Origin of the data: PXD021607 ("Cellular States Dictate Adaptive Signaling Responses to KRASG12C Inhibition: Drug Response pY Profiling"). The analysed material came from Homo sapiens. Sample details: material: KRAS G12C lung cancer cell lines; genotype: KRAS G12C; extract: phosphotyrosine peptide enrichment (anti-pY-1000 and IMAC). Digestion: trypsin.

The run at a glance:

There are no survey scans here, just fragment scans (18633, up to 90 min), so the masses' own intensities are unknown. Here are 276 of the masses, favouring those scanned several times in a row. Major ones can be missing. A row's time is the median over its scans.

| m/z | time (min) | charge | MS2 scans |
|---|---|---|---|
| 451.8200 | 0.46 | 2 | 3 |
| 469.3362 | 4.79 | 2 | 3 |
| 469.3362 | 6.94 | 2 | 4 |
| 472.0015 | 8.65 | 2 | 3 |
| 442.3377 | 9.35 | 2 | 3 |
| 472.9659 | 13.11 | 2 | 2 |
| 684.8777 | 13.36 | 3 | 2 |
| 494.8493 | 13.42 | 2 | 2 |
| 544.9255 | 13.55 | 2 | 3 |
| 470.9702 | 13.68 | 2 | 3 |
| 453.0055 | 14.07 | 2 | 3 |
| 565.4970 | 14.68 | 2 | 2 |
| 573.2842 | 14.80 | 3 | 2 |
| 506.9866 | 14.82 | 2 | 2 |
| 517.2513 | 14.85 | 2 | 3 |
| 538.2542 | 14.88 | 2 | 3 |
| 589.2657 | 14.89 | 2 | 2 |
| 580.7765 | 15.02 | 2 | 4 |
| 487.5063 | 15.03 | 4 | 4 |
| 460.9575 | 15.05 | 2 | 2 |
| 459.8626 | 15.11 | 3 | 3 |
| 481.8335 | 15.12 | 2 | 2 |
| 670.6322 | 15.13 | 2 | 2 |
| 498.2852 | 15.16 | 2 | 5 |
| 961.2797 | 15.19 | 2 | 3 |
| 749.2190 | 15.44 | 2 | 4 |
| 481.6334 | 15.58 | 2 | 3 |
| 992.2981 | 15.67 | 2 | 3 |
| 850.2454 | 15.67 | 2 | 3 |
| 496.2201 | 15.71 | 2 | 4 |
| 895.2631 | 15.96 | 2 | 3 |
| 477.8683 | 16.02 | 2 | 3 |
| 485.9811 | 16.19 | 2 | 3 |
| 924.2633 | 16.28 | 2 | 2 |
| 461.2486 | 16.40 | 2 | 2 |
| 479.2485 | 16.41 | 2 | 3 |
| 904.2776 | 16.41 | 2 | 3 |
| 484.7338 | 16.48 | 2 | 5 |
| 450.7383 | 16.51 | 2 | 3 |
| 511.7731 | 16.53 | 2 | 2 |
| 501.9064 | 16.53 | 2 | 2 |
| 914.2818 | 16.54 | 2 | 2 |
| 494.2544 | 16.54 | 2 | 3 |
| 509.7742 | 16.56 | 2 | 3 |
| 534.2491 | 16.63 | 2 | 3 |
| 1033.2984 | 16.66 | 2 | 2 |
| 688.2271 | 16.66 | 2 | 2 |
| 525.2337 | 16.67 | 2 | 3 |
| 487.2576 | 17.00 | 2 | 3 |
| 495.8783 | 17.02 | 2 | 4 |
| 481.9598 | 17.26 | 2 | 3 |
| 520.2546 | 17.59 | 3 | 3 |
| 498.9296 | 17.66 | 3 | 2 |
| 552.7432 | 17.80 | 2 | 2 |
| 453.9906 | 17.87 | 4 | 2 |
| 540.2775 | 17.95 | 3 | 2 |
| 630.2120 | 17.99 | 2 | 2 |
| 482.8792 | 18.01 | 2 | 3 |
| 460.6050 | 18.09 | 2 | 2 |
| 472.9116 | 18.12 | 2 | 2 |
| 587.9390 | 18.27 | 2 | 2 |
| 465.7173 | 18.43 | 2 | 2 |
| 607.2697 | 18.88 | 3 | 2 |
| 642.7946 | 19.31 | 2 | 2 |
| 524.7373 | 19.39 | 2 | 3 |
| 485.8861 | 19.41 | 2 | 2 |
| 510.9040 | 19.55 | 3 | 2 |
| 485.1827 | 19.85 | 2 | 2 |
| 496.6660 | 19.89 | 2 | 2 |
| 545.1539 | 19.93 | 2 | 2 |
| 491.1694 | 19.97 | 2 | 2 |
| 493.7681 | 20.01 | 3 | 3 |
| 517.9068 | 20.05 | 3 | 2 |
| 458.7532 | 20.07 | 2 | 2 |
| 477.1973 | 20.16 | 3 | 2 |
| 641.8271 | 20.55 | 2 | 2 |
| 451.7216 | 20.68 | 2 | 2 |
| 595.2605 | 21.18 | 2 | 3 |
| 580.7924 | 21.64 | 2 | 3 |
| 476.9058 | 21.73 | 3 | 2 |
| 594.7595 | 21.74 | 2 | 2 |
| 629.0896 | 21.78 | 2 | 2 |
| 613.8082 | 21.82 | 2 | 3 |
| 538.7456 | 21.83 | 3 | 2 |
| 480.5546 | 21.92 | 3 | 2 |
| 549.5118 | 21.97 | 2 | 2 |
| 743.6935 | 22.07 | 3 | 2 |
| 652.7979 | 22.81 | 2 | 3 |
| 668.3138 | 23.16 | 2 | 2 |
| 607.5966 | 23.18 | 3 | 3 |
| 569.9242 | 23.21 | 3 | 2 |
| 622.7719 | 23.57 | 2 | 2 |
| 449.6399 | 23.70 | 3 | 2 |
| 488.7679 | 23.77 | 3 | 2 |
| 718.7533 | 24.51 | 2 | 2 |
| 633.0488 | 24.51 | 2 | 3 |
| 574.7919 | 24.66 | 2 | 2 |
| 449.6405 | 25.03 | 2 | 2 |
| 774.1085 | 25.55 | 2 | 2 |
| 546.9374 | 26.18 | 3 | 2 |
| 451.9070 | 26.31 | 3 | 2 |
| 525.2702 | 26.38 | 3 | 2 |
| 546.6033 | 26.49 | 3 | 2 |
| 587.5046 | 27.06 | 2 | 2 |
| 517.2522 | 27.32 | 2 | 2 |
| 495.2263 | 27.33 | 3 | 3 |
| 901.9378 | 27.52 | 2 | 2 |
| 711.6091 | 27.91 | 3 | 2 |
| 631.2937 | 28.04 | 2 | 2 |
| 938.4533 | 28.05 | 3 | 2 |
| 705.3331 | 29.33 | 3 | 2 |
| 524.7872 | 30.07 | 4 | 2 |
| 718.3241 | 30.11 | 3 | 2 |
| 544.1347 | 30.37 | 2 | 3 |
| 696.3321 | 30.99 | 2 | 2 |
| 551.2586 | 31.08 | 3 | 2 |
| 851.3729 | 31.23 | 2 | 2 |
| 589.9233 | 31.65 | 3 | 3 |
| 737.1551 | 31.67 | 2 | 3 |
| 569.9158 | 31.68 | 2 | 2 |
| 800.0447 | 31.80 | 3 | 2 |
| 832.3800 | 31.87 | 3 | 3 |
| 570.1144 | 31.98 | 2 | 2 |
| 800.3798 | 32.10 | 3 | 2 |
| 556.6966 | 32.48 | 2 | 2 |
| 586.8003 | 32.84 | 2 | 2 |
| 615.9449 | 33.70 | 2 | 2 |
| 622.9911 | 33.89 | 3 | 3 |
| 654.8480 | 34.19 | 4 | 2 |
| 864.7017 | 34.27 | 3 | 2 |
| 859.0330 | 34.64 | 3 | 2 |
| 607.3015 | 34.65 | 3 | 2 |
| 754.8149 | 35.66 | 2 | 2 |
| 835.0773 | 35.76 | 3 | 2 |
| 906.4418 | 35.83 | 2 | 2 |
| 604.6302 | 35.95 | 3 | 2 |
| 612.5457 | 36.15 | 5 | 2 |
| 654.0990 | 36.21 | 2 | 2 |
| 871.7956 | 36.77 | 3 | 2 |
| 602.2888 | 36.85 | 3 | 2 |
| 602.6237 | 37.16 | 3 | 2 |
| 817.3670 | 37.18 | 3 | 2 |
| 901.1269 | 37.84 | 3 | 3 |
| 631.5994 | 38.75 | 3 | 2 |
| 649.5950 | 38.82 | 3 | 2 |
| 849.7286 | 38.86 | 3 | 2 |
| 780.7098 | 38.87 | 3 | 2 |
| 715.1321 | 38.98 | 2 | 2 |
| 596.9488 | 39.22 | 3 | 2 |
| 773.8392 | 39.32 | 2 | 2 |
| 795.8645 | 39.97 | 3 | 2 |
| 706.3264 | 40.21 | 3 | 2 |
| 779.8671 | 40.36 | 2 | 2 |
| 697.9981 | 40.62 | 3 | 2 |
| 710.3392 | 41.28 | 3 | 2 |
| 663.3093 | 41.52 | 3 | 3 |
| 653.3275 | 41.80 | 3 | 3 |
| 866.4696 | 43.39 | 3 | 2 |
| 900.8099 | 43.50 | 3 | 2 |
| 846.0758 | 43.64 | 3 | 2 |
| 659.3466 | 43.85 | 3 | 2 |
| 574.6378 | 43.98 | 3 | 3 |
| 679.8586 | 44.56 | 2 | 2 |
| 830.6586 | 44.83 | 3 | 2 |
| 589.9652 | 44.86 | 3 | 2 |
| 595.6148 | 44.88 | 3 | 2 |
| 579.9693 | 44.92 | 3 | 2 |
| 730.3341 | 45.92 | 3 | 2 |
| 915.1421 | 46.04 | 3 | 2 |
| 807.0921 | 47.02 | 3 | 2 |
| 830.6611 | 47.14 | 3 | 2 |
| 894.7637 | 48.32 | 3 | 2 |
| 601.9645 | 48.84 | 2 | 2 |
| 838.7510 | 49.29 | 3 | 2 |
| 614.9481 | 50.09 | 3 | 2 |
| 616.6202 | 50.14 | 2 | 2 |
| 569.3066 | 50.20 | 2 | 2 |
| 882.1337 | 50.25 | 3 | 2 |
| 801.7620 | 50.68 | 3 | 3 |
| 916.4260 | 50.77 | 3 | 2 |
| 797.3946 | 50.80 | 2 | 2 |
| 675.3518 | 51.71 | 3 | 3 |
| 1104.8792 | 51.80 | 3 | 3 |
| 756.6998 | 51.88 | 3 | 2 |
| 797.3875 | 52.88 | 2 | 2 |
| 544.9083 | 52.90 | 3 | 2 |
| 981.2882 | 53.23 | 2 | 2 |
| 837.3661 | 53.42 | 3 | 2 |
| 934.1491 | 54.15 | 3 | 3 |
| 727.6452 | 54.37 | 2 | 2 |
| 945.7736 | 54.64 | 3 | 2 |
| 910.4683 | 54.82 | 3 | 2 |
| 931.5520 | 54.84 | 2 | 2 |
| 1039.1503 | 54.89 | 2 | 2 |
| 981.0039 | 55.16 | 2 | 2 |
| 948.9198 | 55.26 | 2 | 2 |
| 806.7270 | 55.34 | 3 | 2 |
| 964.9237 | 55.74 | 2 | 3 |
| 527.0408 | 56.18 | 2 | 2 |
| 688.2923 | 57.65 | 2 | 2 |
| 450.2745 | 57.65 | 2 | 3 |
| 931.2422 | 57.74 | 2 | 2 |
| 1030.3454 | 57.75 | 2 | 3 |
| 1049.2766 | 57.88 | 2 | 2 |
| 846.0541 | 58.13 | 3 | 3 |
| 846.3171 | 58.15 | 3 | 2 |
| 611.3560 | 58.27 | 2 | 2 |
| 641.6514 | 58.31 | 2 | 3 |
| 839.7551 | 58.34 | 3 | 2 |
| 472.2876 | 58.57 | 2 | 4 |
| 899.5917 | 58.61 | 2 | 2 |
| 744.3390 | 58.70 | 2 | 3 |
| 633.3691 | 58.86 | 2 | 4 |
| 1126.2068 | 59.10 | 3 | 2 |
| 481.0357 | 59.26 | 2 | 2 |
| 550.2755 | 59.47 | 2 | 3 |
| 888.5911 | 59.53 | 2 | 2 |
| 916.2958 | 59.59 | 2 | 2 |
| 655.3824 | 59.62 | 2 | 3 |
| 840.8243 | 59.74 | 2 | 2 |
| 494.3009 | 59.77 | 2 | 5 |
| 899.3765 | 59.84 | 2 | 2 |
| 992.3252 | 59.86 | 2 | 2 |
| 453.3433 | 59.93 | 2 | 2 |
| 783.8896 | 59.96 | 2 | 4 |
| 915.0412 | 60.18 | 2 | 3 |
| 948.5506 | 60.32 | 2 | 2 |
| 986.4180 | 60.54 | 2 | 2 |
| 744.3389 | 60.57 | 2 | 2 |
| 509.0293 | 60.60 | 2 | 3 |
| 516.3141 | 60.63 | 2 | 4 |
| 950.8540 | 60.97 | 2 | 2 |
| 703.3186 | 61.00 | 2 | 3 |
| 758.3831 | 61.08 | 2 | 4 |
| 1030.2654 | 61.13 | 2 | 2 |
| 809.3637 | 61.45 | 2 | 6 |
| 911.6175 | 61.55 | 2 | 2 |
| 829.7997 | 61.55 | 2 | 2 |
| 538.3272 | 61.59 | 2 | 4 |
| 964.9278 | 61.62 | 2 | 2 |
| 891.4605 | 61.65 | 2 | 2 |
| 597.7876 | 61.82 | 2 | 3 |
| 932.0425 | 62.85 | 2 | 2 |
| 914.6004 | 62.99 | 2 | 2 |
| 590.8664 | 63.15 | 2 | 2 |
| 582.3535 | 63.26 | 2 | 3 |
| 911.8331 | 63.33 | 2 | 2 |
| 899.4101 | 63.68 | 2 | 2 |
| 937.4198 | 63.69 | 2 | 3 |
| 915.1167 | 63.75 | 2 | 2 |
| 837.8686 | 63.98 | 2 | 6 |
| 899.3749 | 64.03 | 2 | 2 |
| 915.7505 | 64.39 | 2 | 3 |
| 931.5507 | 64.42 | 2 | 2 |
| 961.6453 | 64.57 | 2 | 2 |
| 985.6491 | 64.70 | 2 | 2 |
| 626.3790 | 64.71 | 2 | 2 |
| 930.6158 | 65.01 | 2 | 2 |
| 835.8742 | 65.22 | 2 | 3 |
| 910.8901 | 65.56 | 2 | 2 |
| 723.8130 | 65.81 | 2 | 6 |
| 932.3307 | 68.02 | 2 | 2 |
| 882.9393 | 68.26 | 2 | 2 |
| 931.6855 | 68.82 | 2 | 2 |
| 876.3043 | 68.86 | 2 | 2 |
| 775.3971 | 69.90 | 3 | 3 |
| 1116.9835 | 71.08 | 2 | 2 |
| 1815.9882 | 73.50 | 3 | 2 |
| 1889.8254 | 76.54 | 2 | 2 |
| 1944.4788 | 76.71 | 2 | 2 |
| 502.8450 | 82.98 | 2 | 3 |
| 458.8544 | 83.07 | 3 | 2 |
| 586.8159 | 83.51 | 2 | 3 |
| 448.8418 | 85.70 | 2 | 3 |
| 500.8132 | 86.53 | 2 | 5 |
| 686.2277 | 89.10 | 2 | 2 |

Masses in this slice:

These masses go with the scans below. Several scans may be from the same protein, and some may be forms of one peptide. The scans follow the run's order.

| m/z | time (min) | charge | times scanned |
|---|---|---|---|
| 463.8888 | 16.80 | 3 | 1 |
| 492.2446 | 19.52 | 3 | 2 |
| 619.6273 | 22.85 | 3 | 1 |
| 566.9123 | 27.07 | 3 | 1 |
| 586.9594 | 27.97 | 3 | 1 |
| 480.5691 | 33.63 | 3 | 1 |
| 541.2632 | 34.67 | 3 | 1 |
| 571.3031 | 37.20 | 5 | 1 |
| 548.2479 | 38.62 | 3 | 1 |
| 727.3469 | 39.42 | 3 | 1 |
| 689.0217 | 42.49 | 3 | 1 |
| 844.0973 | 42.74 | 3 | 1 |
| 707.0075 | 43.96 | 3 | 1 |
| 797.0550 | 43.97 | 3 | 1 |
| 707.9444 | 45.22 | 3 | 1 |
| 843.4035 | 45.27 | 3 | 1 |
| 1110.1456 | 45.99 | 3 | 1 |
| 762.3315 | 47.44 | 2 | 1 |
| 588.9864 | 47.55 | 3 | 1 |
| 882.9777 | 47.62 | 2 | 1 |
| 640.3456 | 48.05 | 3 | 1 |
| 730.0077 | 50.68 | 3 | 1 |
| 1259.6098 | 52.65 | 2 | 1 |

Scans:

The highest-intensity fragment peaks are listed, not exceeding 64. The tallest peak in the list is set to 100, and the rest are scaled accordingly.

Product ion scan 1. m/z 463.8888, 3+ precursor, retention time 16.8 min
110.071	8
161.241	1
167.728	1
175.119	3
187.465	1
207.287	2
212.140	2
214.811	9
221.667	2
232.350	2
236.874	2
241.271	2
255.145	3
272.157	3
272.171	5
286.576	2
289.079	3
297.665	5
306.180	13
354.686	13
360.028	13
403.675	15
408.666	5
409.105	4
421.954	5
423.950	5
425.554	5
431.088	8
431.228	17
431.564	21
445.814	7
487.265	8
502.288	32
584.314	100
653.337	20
Peak labels: 584.31 [y5] | 502.29 [b3] | 431.56 [p-98^3+i] | 653.34 [y6-98] | 431.23 [p-98^3] | 403.68 [b5^2] | 354.69 [b5-98^2] | 110.07 [imm(H)] | 487.27 [y4] | 272.17 [y2] | 255.15 [y2-17] | 175.12 [y1]
Call: (tmt)-TNGHS(ph)PSQPR (99%)

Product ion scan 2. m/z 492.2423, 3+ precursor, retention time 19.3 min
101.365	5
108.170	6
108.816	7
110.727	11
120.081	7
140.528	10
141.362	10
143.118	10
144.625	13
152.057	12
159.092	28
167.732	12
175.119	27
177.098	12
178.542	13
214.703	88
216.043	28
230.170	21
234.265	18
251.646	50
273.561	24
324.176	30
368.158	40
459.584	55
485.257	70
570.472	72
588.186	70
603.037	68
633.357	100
Peak labels: no assignments
Call: unassigned

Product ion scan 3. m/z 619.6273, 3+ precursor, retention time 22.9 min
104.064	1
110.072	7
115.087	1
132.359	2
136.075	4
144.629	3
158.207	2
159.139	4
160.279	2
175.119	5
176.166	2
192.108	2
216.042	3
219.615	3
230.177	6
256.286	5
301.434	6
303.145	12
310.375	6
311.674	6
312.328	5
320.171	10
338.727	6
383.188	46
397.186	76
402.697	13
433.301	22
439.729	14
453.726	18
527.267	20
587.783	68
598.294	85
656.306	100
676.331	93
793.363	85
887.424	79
Peak labels: 656.31 [b3] | 676.33 [y3] | 793.36 [b4] | 598.29 [p-64^3] | 887.42 [y5-64] | 397.19 [b4^2] | 433.30 [y2] | 527.27 [b2] | 453.73 [b5^2] | 402.70 [y4^2] | 110.07 [imm(H)] | 136.08 [imm(Y)] | 216.04 [imm(Y(ph))]
Call: (tmt)-C(cam)HEHLM(ox)QY(ph)GK(tmt) (99%)

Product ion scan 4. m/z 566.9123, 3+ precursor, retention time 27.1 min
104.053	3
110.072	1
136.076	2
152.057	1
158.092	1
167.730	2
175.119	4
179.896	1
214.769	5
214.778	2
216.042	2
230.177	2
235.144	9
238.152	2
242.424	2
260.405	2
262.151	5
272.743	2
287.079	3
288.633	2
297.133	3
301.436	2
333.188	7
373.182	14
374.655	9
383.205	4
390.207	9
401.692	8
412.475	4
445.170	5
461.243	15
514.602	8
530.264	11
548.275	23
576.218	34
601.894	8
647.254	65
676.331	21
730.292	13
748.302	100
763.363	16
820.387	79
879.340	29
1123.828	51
Peak labels: 748.30 [y6] | 820.39 [b6] | 647.25 [y5] | 576.22 [y4] | 879.34 [y7] | 548.28 [b3] | 676.33 [b4] | 763.36 [b5] | 461.24 [b2] | 730.29 [y6-18] | 530.26 [b3-18] | 390.21 [b1] | 374.66 [y6^2] | 333.19 [y3] | 175.12 [y1] | 104.05 [imm(M)] | 136.08 [imm(Y)] | 216.04 [imm(Y(ph))] | 158.09 [y1-17]
Call: (tmt)-C(cam)ASQSGMTAY(ph)GTR (99%)

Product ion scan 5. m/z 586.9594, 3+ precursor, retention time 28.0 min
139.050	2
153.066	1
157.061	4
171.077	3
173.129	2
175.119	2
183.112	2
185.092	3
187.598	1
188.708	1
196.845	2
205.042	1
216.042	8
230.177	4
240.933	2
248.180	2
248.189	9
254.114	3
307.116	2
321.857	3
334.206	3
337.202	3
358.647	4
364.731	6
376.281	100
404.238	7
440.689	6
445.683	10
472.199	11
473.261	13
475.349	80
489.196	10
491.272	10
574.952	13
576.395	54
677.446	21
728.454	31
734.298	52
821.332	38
Peak labels: 376.28 [y1] | 475.35 [y2] | 576.40 [y3] | 734.30 [b4] | 821.33 [b5] | 677.45 [y4] | 473.26 [b3-18] | 491.27 [b3] | 216.04 [imm(Y(ph))] | 404.24 [b2]
Call: (tmt)-SSSY(ph)SSSSTTVK(tmt) (95%)

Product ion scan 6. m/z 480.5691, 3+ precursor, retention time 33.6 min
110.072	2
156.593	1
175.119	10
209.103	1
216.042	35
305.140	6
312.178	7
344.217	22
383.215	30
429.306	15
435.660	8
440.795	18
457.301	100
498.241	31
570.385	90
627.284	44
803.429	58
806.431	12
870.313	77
Peak labels: 457.30 [b2] | 570.39 [b3] | 870.31 [y6] | 627.28 [y5] | 216.04 [imm(Y(ph))] | 498.24 [y4] | 383.22 [y3] | 344.22 [b1] | 429.31 [a2] | 175.12 [y1] | 435.66 [y6^2] | 312.18 [y2] | 305.14 [y5-18^2] | 110.07 [imm(H)] | 209.10 [internal AH] | 156.59 [y2^2]
Call: (tmt)-NLLY(ph)EDAHR (99%)

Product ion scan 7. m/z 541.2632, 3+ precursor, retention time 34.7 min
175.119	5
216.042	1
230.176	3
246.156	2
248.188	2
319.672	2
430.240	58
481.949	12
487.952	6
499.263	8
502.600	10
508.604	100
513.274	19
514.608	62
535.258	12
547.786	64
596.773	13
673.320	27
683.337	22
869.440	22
Peak labels: 508.60 [p-98^3] | 547.79 [b7-98^2] | 430.24 [y4] | 673.32 [b3] | 869.44 [b5] | 513.27 [b6^2] | 596.77 [b7^2] | 535.26 [p-18^3] | 499.26 [y5-98] | 175.12 [y1] | 246.16 [y2] | 216.04 [imm(Y(ph))]
Call: (tmt)-IY(ph)SPVRS(ph)PSAR (98%)

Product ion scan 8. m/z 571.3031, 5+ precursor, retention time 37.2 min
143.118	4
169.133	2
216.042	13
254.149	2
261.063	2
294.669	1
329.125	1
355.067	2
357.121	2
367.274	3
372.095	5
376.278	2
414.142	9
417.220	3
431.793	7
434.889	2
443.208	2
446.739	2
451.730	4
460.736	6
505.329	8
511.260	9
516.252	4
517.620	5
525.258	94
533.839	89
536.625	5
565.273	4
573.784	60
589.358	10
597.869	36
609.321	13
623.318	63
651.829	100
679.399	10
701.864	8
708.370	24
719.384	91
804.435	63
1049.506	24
Peak labels: 651.83 [b11^2] | 525.26 [b8^2] | 719.38 [y7^2] | 533.84 [y5^2] | 804.44 [y9^2] | 623.32 [b10^2] | 573.78 [b9^2] | 597.87 [y6^2] | 1049.51 [b8] | 708.37 [b12^2] | 216.04 [imm(Y(ph))] | 589.36 [y6-17^2] | 414.14 [internal GIY(ph)] | 505.33 [y4^2] | 431.79 [y3^2] | 460.74 [b7^2] | 536.63 [y9^3] | 372.10 [internal Y(ph)Q] | 517.62 [y8^3] | 516.25 [b8-18^2] | 565.27 [b9-17^2] | 451.73 [b7-18^2] | 417.22 [b6^2] | 367.27 [y2^2] | 376.28 [y1] | 357.12 [internal IY(ph)] | 254.15 [internal PVG] | 294.67 [b3^2] | 329.13 [internal IY(ph)-28]
Call: (tmt)-RSDSASSEPVGIY(ph)QGFEK(tmt)K(tmt) (99%)

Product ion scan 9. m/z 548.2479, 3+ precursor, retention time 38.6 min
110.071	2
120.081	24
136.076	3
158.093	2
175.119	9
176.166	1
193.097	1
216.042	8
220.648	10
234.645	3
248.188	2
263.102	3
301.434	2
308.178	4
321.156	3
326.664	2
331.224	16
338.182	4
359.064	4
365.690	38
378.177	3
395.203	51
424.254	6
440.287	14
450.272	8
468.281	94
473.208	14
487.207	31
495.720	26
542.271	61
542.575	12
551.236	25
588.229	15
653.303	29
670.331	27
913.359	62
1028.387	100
Peak labels: 1028.39 [y7] | 468.28 [b2] | 913.36 [y6] | 542.27 [y4] | 395.20 [y3] | 365.69 [b4^2] | 487.21 [b5^2] | 653.30 [y5-17] | 670.33 [y5] | 551.24 [b6^2] | 120.08 [imm(F)] | 331.22 [b1] | 588.23 [y8^2] | 440.29 [a2] | 542.58 [p-17^3] | 175.12 [y1] | 216.04 [imm(Y(ph))] | 450.27 [b2-18] | 338.18 [y2] | 359.06 [internal DY(ph)] | 308.18 [b3^2] | 234.65 [b2^2] | 378.18 [y3-17] | 136.08 [imm(Y)] | 263.10 [internal FD] | 321.16 [y2-17] | 110.07 [imm(H)] | 158.09 [y1-17]
Call: (tmt)-THFDY(ph)QFGYR (99%)

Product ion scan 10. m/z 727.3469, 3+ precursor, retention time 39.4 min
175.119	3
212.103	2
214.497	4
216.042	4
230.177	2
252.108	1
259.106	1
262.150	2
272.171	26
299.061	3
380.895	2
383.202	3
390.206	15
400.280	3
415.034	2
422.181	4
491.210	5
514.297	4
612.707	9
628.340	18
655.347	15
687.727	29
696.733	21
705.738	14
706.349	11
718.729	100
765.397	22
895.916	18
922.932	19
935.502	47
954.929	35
Peak labels: 935.50 [y8] | 954.93 [b14^2] | 272.17 [y2] | 765.40 [y6] | 628.34 [y5] | 895.92 [y15^2] | 655.35 [b4] | 514.30 [y4] | 216.04 [imm(Y(ph))] | 175.12 [y1] | 383.20 [y6^2] | 252.11 [internal HN]
Call: (tmt)-C(cam)PPAY(ph)TM(ox)VGLHNLEPR (90%) / (tmt)-C(cam)PPAYT(ph)M(ox)VGLHNLEPR (5%)
These differ only in where the modification sits.

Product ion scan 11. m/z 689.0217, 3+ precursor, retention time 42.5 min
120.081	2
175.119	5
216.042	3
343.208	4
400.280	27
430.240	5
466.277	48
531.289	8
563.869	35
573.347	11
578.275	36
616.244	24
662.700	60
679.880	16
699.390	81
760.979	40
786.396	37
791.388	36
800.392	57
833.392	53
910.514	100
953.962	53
Peak labels: 910.51 [y8] | 699.39 [b5] | 800.39 [b12^2] | 833.39 [y14^2] | 466.28 [y4] | 791.39 [b12-18^2] | 578.28 [b8^2] | 400.28 [b2] | 175.12 [y1] | 216.04 [imm(Y(ph))] | 120.08 [imm(F)]
Call: (tmt)-GLPSDY(ph)GRPLSFPPPR (90%)

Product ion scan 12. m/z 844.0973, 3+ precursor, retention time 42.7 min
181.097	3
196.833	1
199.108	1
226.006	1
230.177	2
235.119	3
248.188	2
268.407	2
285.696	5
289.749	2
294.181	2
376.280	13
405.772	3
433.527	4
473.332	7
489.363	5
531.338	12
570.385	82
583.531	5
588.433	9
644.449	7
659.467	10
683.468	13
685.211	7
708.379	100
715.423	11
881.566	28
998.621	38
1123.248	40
Peak labels: 570.39 [y3] | 881.57 [y6] | 683.47 [y4] | 376.28 [y1] | 531.34 [b3] | 715.42 [b5] | 473.33 [y2] | 285.70 [y3^2] | 181.10 [internal TP-18] | 199.11 [internal TP]
Call: (tmt)-TLSPSSGY(ph)SSQSGTPTLPPK(tmt) (55%) / (tmt)-TLSPSSGYSSQSGT(ph)PTLPPK(tmt) (15%) / (tmt)-TLSPSS(ph)GYSSQSGTPTLPPK(tmt) (5%)
These differ only in where the modification sits.

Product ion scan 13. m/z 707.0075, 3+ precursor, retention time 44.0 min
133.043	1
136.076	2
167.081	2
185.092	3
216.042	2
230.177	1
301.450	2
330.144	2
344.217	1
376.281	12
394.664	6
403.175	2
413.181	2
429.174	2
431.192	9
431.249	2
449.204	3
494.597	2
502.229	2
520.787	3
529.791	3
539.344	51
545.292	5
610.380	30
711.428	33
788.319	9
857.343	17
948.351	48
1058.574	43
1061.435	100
Peak labels: 1061.44 [b6] | 539.34 [y2] | 948.35 [b5] | 1058.57 [y7] | 711.43 [y4] | 610.38 [y3] | 376.28 [y1] | 788.32 [b4] | 545.29 [b3] | 529.79 [y7^2] | 449.20 [internal PSYT] | 520.79 [y7-18^2] | 185.09 [internal PS] | 136.08 [imm(Y)] | 216.04 [imm(Y(ph))] | 431.25 [b2] | 167.08 [internal PS-18] | 344.22 [b1] | 133.04 [imm(C(cam))]
Call: (tmt)-NSNY(ph)C(cam)LPSYTAYK(tmt) (99%)

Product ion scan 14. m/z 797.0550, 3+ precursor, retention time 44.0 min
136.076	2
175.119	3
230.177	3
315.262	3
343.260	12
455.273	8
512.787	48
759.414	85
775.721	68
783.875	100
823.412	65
Peak labels: 783.88 [b11^2] | 759.41 [y7-64] | 775.72 [p-64^3] | 823.41 [y7] | 512.79 [b7^2] | 343.26 [b1] | 455.27 [b6^2] | 175.12 [y1] | 315.26 [a1] | 136.08 [imm(Y)]
Call: (tmt)-LPPRSEDIY(ph)ADPAAYVM(ox)R (90%)

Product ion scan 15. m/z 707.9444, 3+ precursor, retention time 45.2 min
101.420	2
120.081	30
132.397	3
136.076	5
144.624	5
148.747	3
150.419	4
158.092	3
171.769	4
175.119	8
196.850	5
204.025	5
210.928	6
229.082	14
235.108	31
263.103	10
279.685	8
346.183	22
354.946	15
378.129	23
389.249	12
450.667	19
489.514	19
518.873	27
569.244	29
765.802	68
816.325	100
Peak labels: 816.33 [y14^2] | 765.80 [y13^2] | 235.11 [internal SF] | 120.08 [imm(F)] | 569.24 [y10^2] | 378.13 [internal DFD] | 346.18 [y4] | 229.08 [b2] | 263.10 [internal DF] | 175.12 [y1] | 136.08 [imm(Y)] | 158.09 [y1-17]
Call: (ac)-ADFDTYDDRAY(ph)SSFGGGR (85%) / (ac)-ADFDTY(ph)DDRAYSSFGGGR (5%)
These differ only in where the modification sits.

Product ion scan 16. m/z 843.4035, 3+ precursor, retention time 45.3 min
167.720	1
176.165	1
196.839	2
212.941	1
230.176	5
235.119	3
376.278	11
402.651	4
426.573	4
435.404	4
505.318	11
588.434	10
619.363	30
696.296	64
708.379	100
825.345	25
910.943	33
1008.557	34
Peak labels: 696.30 [b9^2] | 1008.56 [y6] | 619.36 [y3] | 505.32 [y2] | 376.28 [y1]
Call: (tmt)-SPRDY(ph)SNFDQEFLNEK(tmt) at M+1 (75%) / (tmt)-S(ph)PRDYSNFDQEFLNEK(tmt) at M+1 (5%)
These differ only in where the modification sits.

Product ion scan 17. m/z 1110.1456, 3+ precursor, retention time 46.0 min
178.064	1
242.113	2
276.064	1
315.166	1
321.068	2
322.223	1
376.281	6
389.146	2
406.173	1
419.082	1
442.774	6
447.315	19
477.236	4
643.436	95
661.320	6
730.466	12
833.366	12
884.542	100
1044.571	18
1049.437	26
Peak labels: 884.54 [y7] | 643.44 [y4] | 1049.44 [b8] | 447.32 [y2] | 1044.57 [y8] | 833.37 [b6] | 730.47 [y5] | 442.77 [y7^2] | 376.28 [y1] | 661.32 [b4] | 477.24 [b2] | 242.11 [internal PSG] | 321.07 [internal C(cam)C(cam)] | 322.22 [y4^2] | 276.06 [internal DC(cam)]
Call: (tmt)-C(cam)SPSGDSEGGEY(ph)C(cam)SILDC(cam)C(cam)PGSPVAK(tmt) at M+1 (60%) / (tmt)-C(cam)SPSGDSEGGEYC(cam)S(ph)ILDC(cam)C(cam)PGSPVAK(tmt) at M+1 (25%)
These differ only in where the modification sits.

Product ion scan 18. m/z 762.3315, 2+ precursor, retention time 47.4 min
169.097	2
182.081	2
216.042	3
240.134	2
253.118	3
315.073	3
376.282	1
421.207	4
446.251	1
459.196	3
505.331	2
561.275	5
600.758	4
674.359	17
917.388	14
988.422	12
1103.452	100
Peak labels: 1103.45 [b7] | 674.36 [b4] | 917.39 [b5] | 988.42 [b6] | 561.28 [b3] | 421.21 [y4] | 315.07 [internal Y(ph)A] | 253.12 [y2] | 216.04 [imm(Y(ph))] | 169.10 [internal PA] | 240.13 [internal PAA] | 182.08 [y1] | 446.25 [b2]
Call: (tmt)-SEDIY(ph)ADPAAY (99%)

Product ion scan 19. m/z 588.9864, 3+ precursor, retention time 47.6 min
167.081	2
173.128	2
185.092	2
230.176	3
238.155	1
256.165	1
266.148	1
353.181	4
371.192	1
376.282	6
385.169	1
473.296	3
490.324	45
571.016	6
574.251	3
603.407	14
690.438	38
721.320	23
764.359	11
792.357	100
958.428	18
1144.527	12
Peak labels: 792.36 [b4] | 490.32 [y2] | 690.44 [y4] | 721.32 [b3] | 958.43 [b6-18] | 603.41 [y3] | 1144.53 [b8-18] | 764.36 [a4] | 376.28 [y1] | 473.30 [y2-17] | 574.25 [b2] | 167.08 [internal PS-18] | 185.09 [internal PS] | 371.19 [internal PSVS]
Call: (tmt)-Y(ph)TFAPSVSLNK(tmt) (98%)

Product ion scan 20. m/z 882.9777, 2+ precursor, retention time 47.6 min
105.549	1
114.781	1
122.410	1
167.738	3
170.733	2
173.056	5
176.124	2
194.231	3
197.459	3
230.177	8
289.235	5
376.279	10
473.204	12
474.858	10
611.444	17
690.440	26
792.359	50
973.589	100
Same neutral mass as scan 19, in a different charge state and at about the same time. Recurring here: scan 19's b4, y1 and y4.
Peak labels: 973.59 [y7] | 792.36 [b4] | 690.44 [y4] | 473.20 [b1] | 376.28 [y1]
Call: (tmt)-Y(ph)TFAPSVSLNK(tmt) (80%)

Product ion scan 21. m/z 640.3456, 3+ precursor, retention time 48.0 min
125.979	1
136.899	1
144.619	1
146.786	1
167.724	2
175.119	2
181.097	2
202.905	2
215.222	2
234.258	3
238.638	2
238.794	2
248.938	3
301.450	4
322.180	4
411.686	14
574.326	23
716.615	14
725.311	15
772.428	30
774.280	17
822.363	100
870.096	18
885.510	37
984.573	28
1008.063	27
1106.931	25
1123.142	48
Peak labels: 822.36 [y6] | 885.51 [b6] | 772.43 [b5] | 984.57 [b7] | 574.33 [b3] | 725.31 [y5] | 411.69 [y6^2] | 175.12 [y1]
Call: (tmt)-NVMPTLVIPAHY(ph)VR (99%)

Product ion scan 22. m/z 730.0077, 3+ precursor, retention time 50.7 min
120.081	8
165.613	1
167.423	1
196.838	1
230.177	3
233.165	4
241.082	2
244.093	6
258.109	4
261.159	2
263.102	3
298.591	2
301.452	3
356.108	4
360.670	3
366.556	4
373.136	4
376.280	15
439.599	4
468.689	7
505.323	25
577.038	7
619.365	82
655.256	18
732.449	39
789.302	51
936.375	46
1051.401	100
Peak labels: 1051.40 [b6] | 619.37 [y3] | 789.30 [b4] | 936.38 [b5] | 732.45 [y4] | 505.32 [y2] | 376.28 [y1] | 120.08 [imm(F)] | 244.09 [internal DQ] | 258.11 [internal QE] | 373.14 [internal DQE] | 233.17 [internal FL-28] | 263.10 [internal FD] | 261.16 [internal FL]
Call: (tmt)-DY(ph)SNFDQEFLNEK(tmt) at M+1 (95%)

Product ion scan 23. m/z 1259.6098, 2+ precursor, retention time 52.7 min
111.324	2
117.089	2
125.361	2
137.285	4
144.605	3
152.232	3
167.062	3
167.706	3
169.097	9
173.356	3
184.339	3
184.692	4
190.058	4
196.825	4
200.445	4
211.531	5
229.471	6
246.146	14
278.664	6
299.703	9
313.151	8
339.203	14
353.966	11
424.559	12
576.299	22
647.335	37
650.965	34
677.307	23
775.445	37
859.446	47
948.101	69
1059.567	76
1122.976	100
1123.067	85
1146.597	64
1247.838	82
Peak labels: 1059.57 [b10] | 1146.60 [b11] | 859.45 [b8] | 647.34 [y7] | 576.30 [y6] | 246.15 [y2] | 339.20 [internal PAVA] | 313.15 [internal TNP]
Call: (tmt)-VSAGNGGSSLSY(ph)TNPAVAATSANL (60%) / (tmt)-VSAGNGGSSLSYT(ph)NPAVAATSANL (30%)
These differ only in where the modification sits.

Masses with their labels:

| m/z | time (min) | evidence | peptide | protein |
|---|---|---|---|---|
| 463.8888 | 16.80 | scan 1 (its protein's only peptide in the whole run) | (tmt)-TNGHS(ph)PSQPR | PALM2AKAP2 (rests on one peptide) |
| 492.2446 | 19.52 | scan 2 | unlabelled | - |
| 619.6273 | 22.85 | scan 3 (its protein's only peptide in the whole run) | (tmt)-C(cam)HEHLM(ox)QY(ph)GK(tmt) | CLOCK (rests on one peptide) |
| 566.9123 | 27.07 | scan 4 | (tmt)-C(cam)ASQSGMTAY(ph)GTR | CNN2 |
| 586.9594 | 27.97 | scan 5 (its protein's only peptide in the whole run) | (tmt)-SSSY(ph)SSSSTTVK(tmt) | F2RL1 (rests on one peptide) |
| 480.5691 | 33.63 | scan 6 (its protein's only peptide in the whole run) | (tmt)-NLLY(ph)EDAHR | ARHGEF10L (rests on one peptide) |
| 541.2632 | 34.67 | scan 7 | (tmt)-IY(ph)SPVRS(ph)PSAR | PLEKHA6 |
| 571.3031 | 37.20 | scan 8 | (tmt)-RSDSASSEPVGIY(ph)QGFEK(tmt)K(tmt) | PRKCD |
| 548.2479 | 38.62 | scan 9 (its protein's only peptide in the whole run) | (tmt)-THFDY(ph)QFGYR | LARP1 (rests on one peptide) |
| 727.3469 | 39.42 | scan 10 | (tmt)-C(cam)PPAY(ph)TM(ox)VGLHNLEPR (site uncertain) | PRAG1 |
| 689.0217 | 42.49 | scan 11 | (tmt)-GLPSDY(ph)GRPLSFPPPR | INPPL1 |
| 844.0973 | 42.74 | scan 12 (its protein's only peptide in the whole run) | (tmt)-TLSPSSGY(ph)SSQSGTPTLPPK(tmt) (uncertain) | NHSL3, if the peptide is right (rests on one peptide) |
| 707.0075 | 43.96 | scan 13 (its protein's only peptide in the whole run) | (tmt)-NSNY(ph)C(cam)LPSYTAYK(tmt) | USP15 (rests on one peptide) |
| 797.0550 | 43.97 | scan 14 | (tmt)-LPPRSEDIY(ph)ADPAAYVM(ox)R | PLEKHA6 |
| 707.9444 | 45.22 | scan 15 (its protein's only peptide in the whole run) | (ac)-ADFDTYDDRAY(ph)SSFGGGR (site uncertain) | EIF4H (rests on one peptide) |
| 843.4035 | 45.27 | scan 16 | (tmt)-SPRDY(ph)SNFDQEFLNEK(tmt) at M+1 (uncertain) | PRKCD, if the peptide is right |
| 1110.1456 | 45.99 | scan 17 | (tmt)-C(cam)SPSGDSEGGEY(ph)C(cam)SILDC(cam)C(cam)PGSPVAK(tmt) at M+1 (site uncertain) | PRAG1 |
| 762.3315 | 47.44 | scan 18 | (tmt)-SEDIY(ph)ADPAAY | PLEKHA6 |
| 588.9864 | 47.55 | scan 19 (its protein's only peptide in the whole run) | (tmt)-Y(ph)TFAPSVSLNK(tmt) | PDLIM7 (rests on one peptide) |
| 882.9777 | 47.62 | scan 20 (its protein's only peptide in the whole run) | (tmt)-Y(ph)TFAPSVSLNK(tmt) (uncertain) | PDLIM7, if the peptide is right (rests on one peptide) |
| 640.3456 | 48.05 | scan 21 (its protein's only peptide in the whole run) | (tmt)-NVMPTLVIPAHY(ph)VR | FAM171A2 (rests on one peptide) |
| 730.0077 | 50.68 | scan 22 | (tmt)-DY(ph)SNFDQEFLNEK(tmt) at M+1 | PRKCD |
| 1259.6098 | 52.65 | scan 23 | (tmt)-VSAGNGGSSLSY(ph)TNPAVAATSANL (site uncertain) | MUC1 |

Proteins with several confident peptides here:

- Scans 7, 14 and 18: 3 peptides of Pleckstrin homology domain-containing family A member 6 (PLEKHA6, Q9Y2H5). These scans cover residues 470-480 and 484-501 of its 1048 residues.
- Scans 8 and 22: 2 peptides of Protein kinase C delta type (PRKCD, Q05655). These scans cover residues 301-319 and 629-641 of its 676 residues. Scan 16 may belong here too.
- Scans 10 and 17: 2 peptides of Inactive tyrosine-protein kinase PRAG1 (PRAG1, Q86YV5). These scans cover residues 155-170 and 242-267 of its 1406 residues.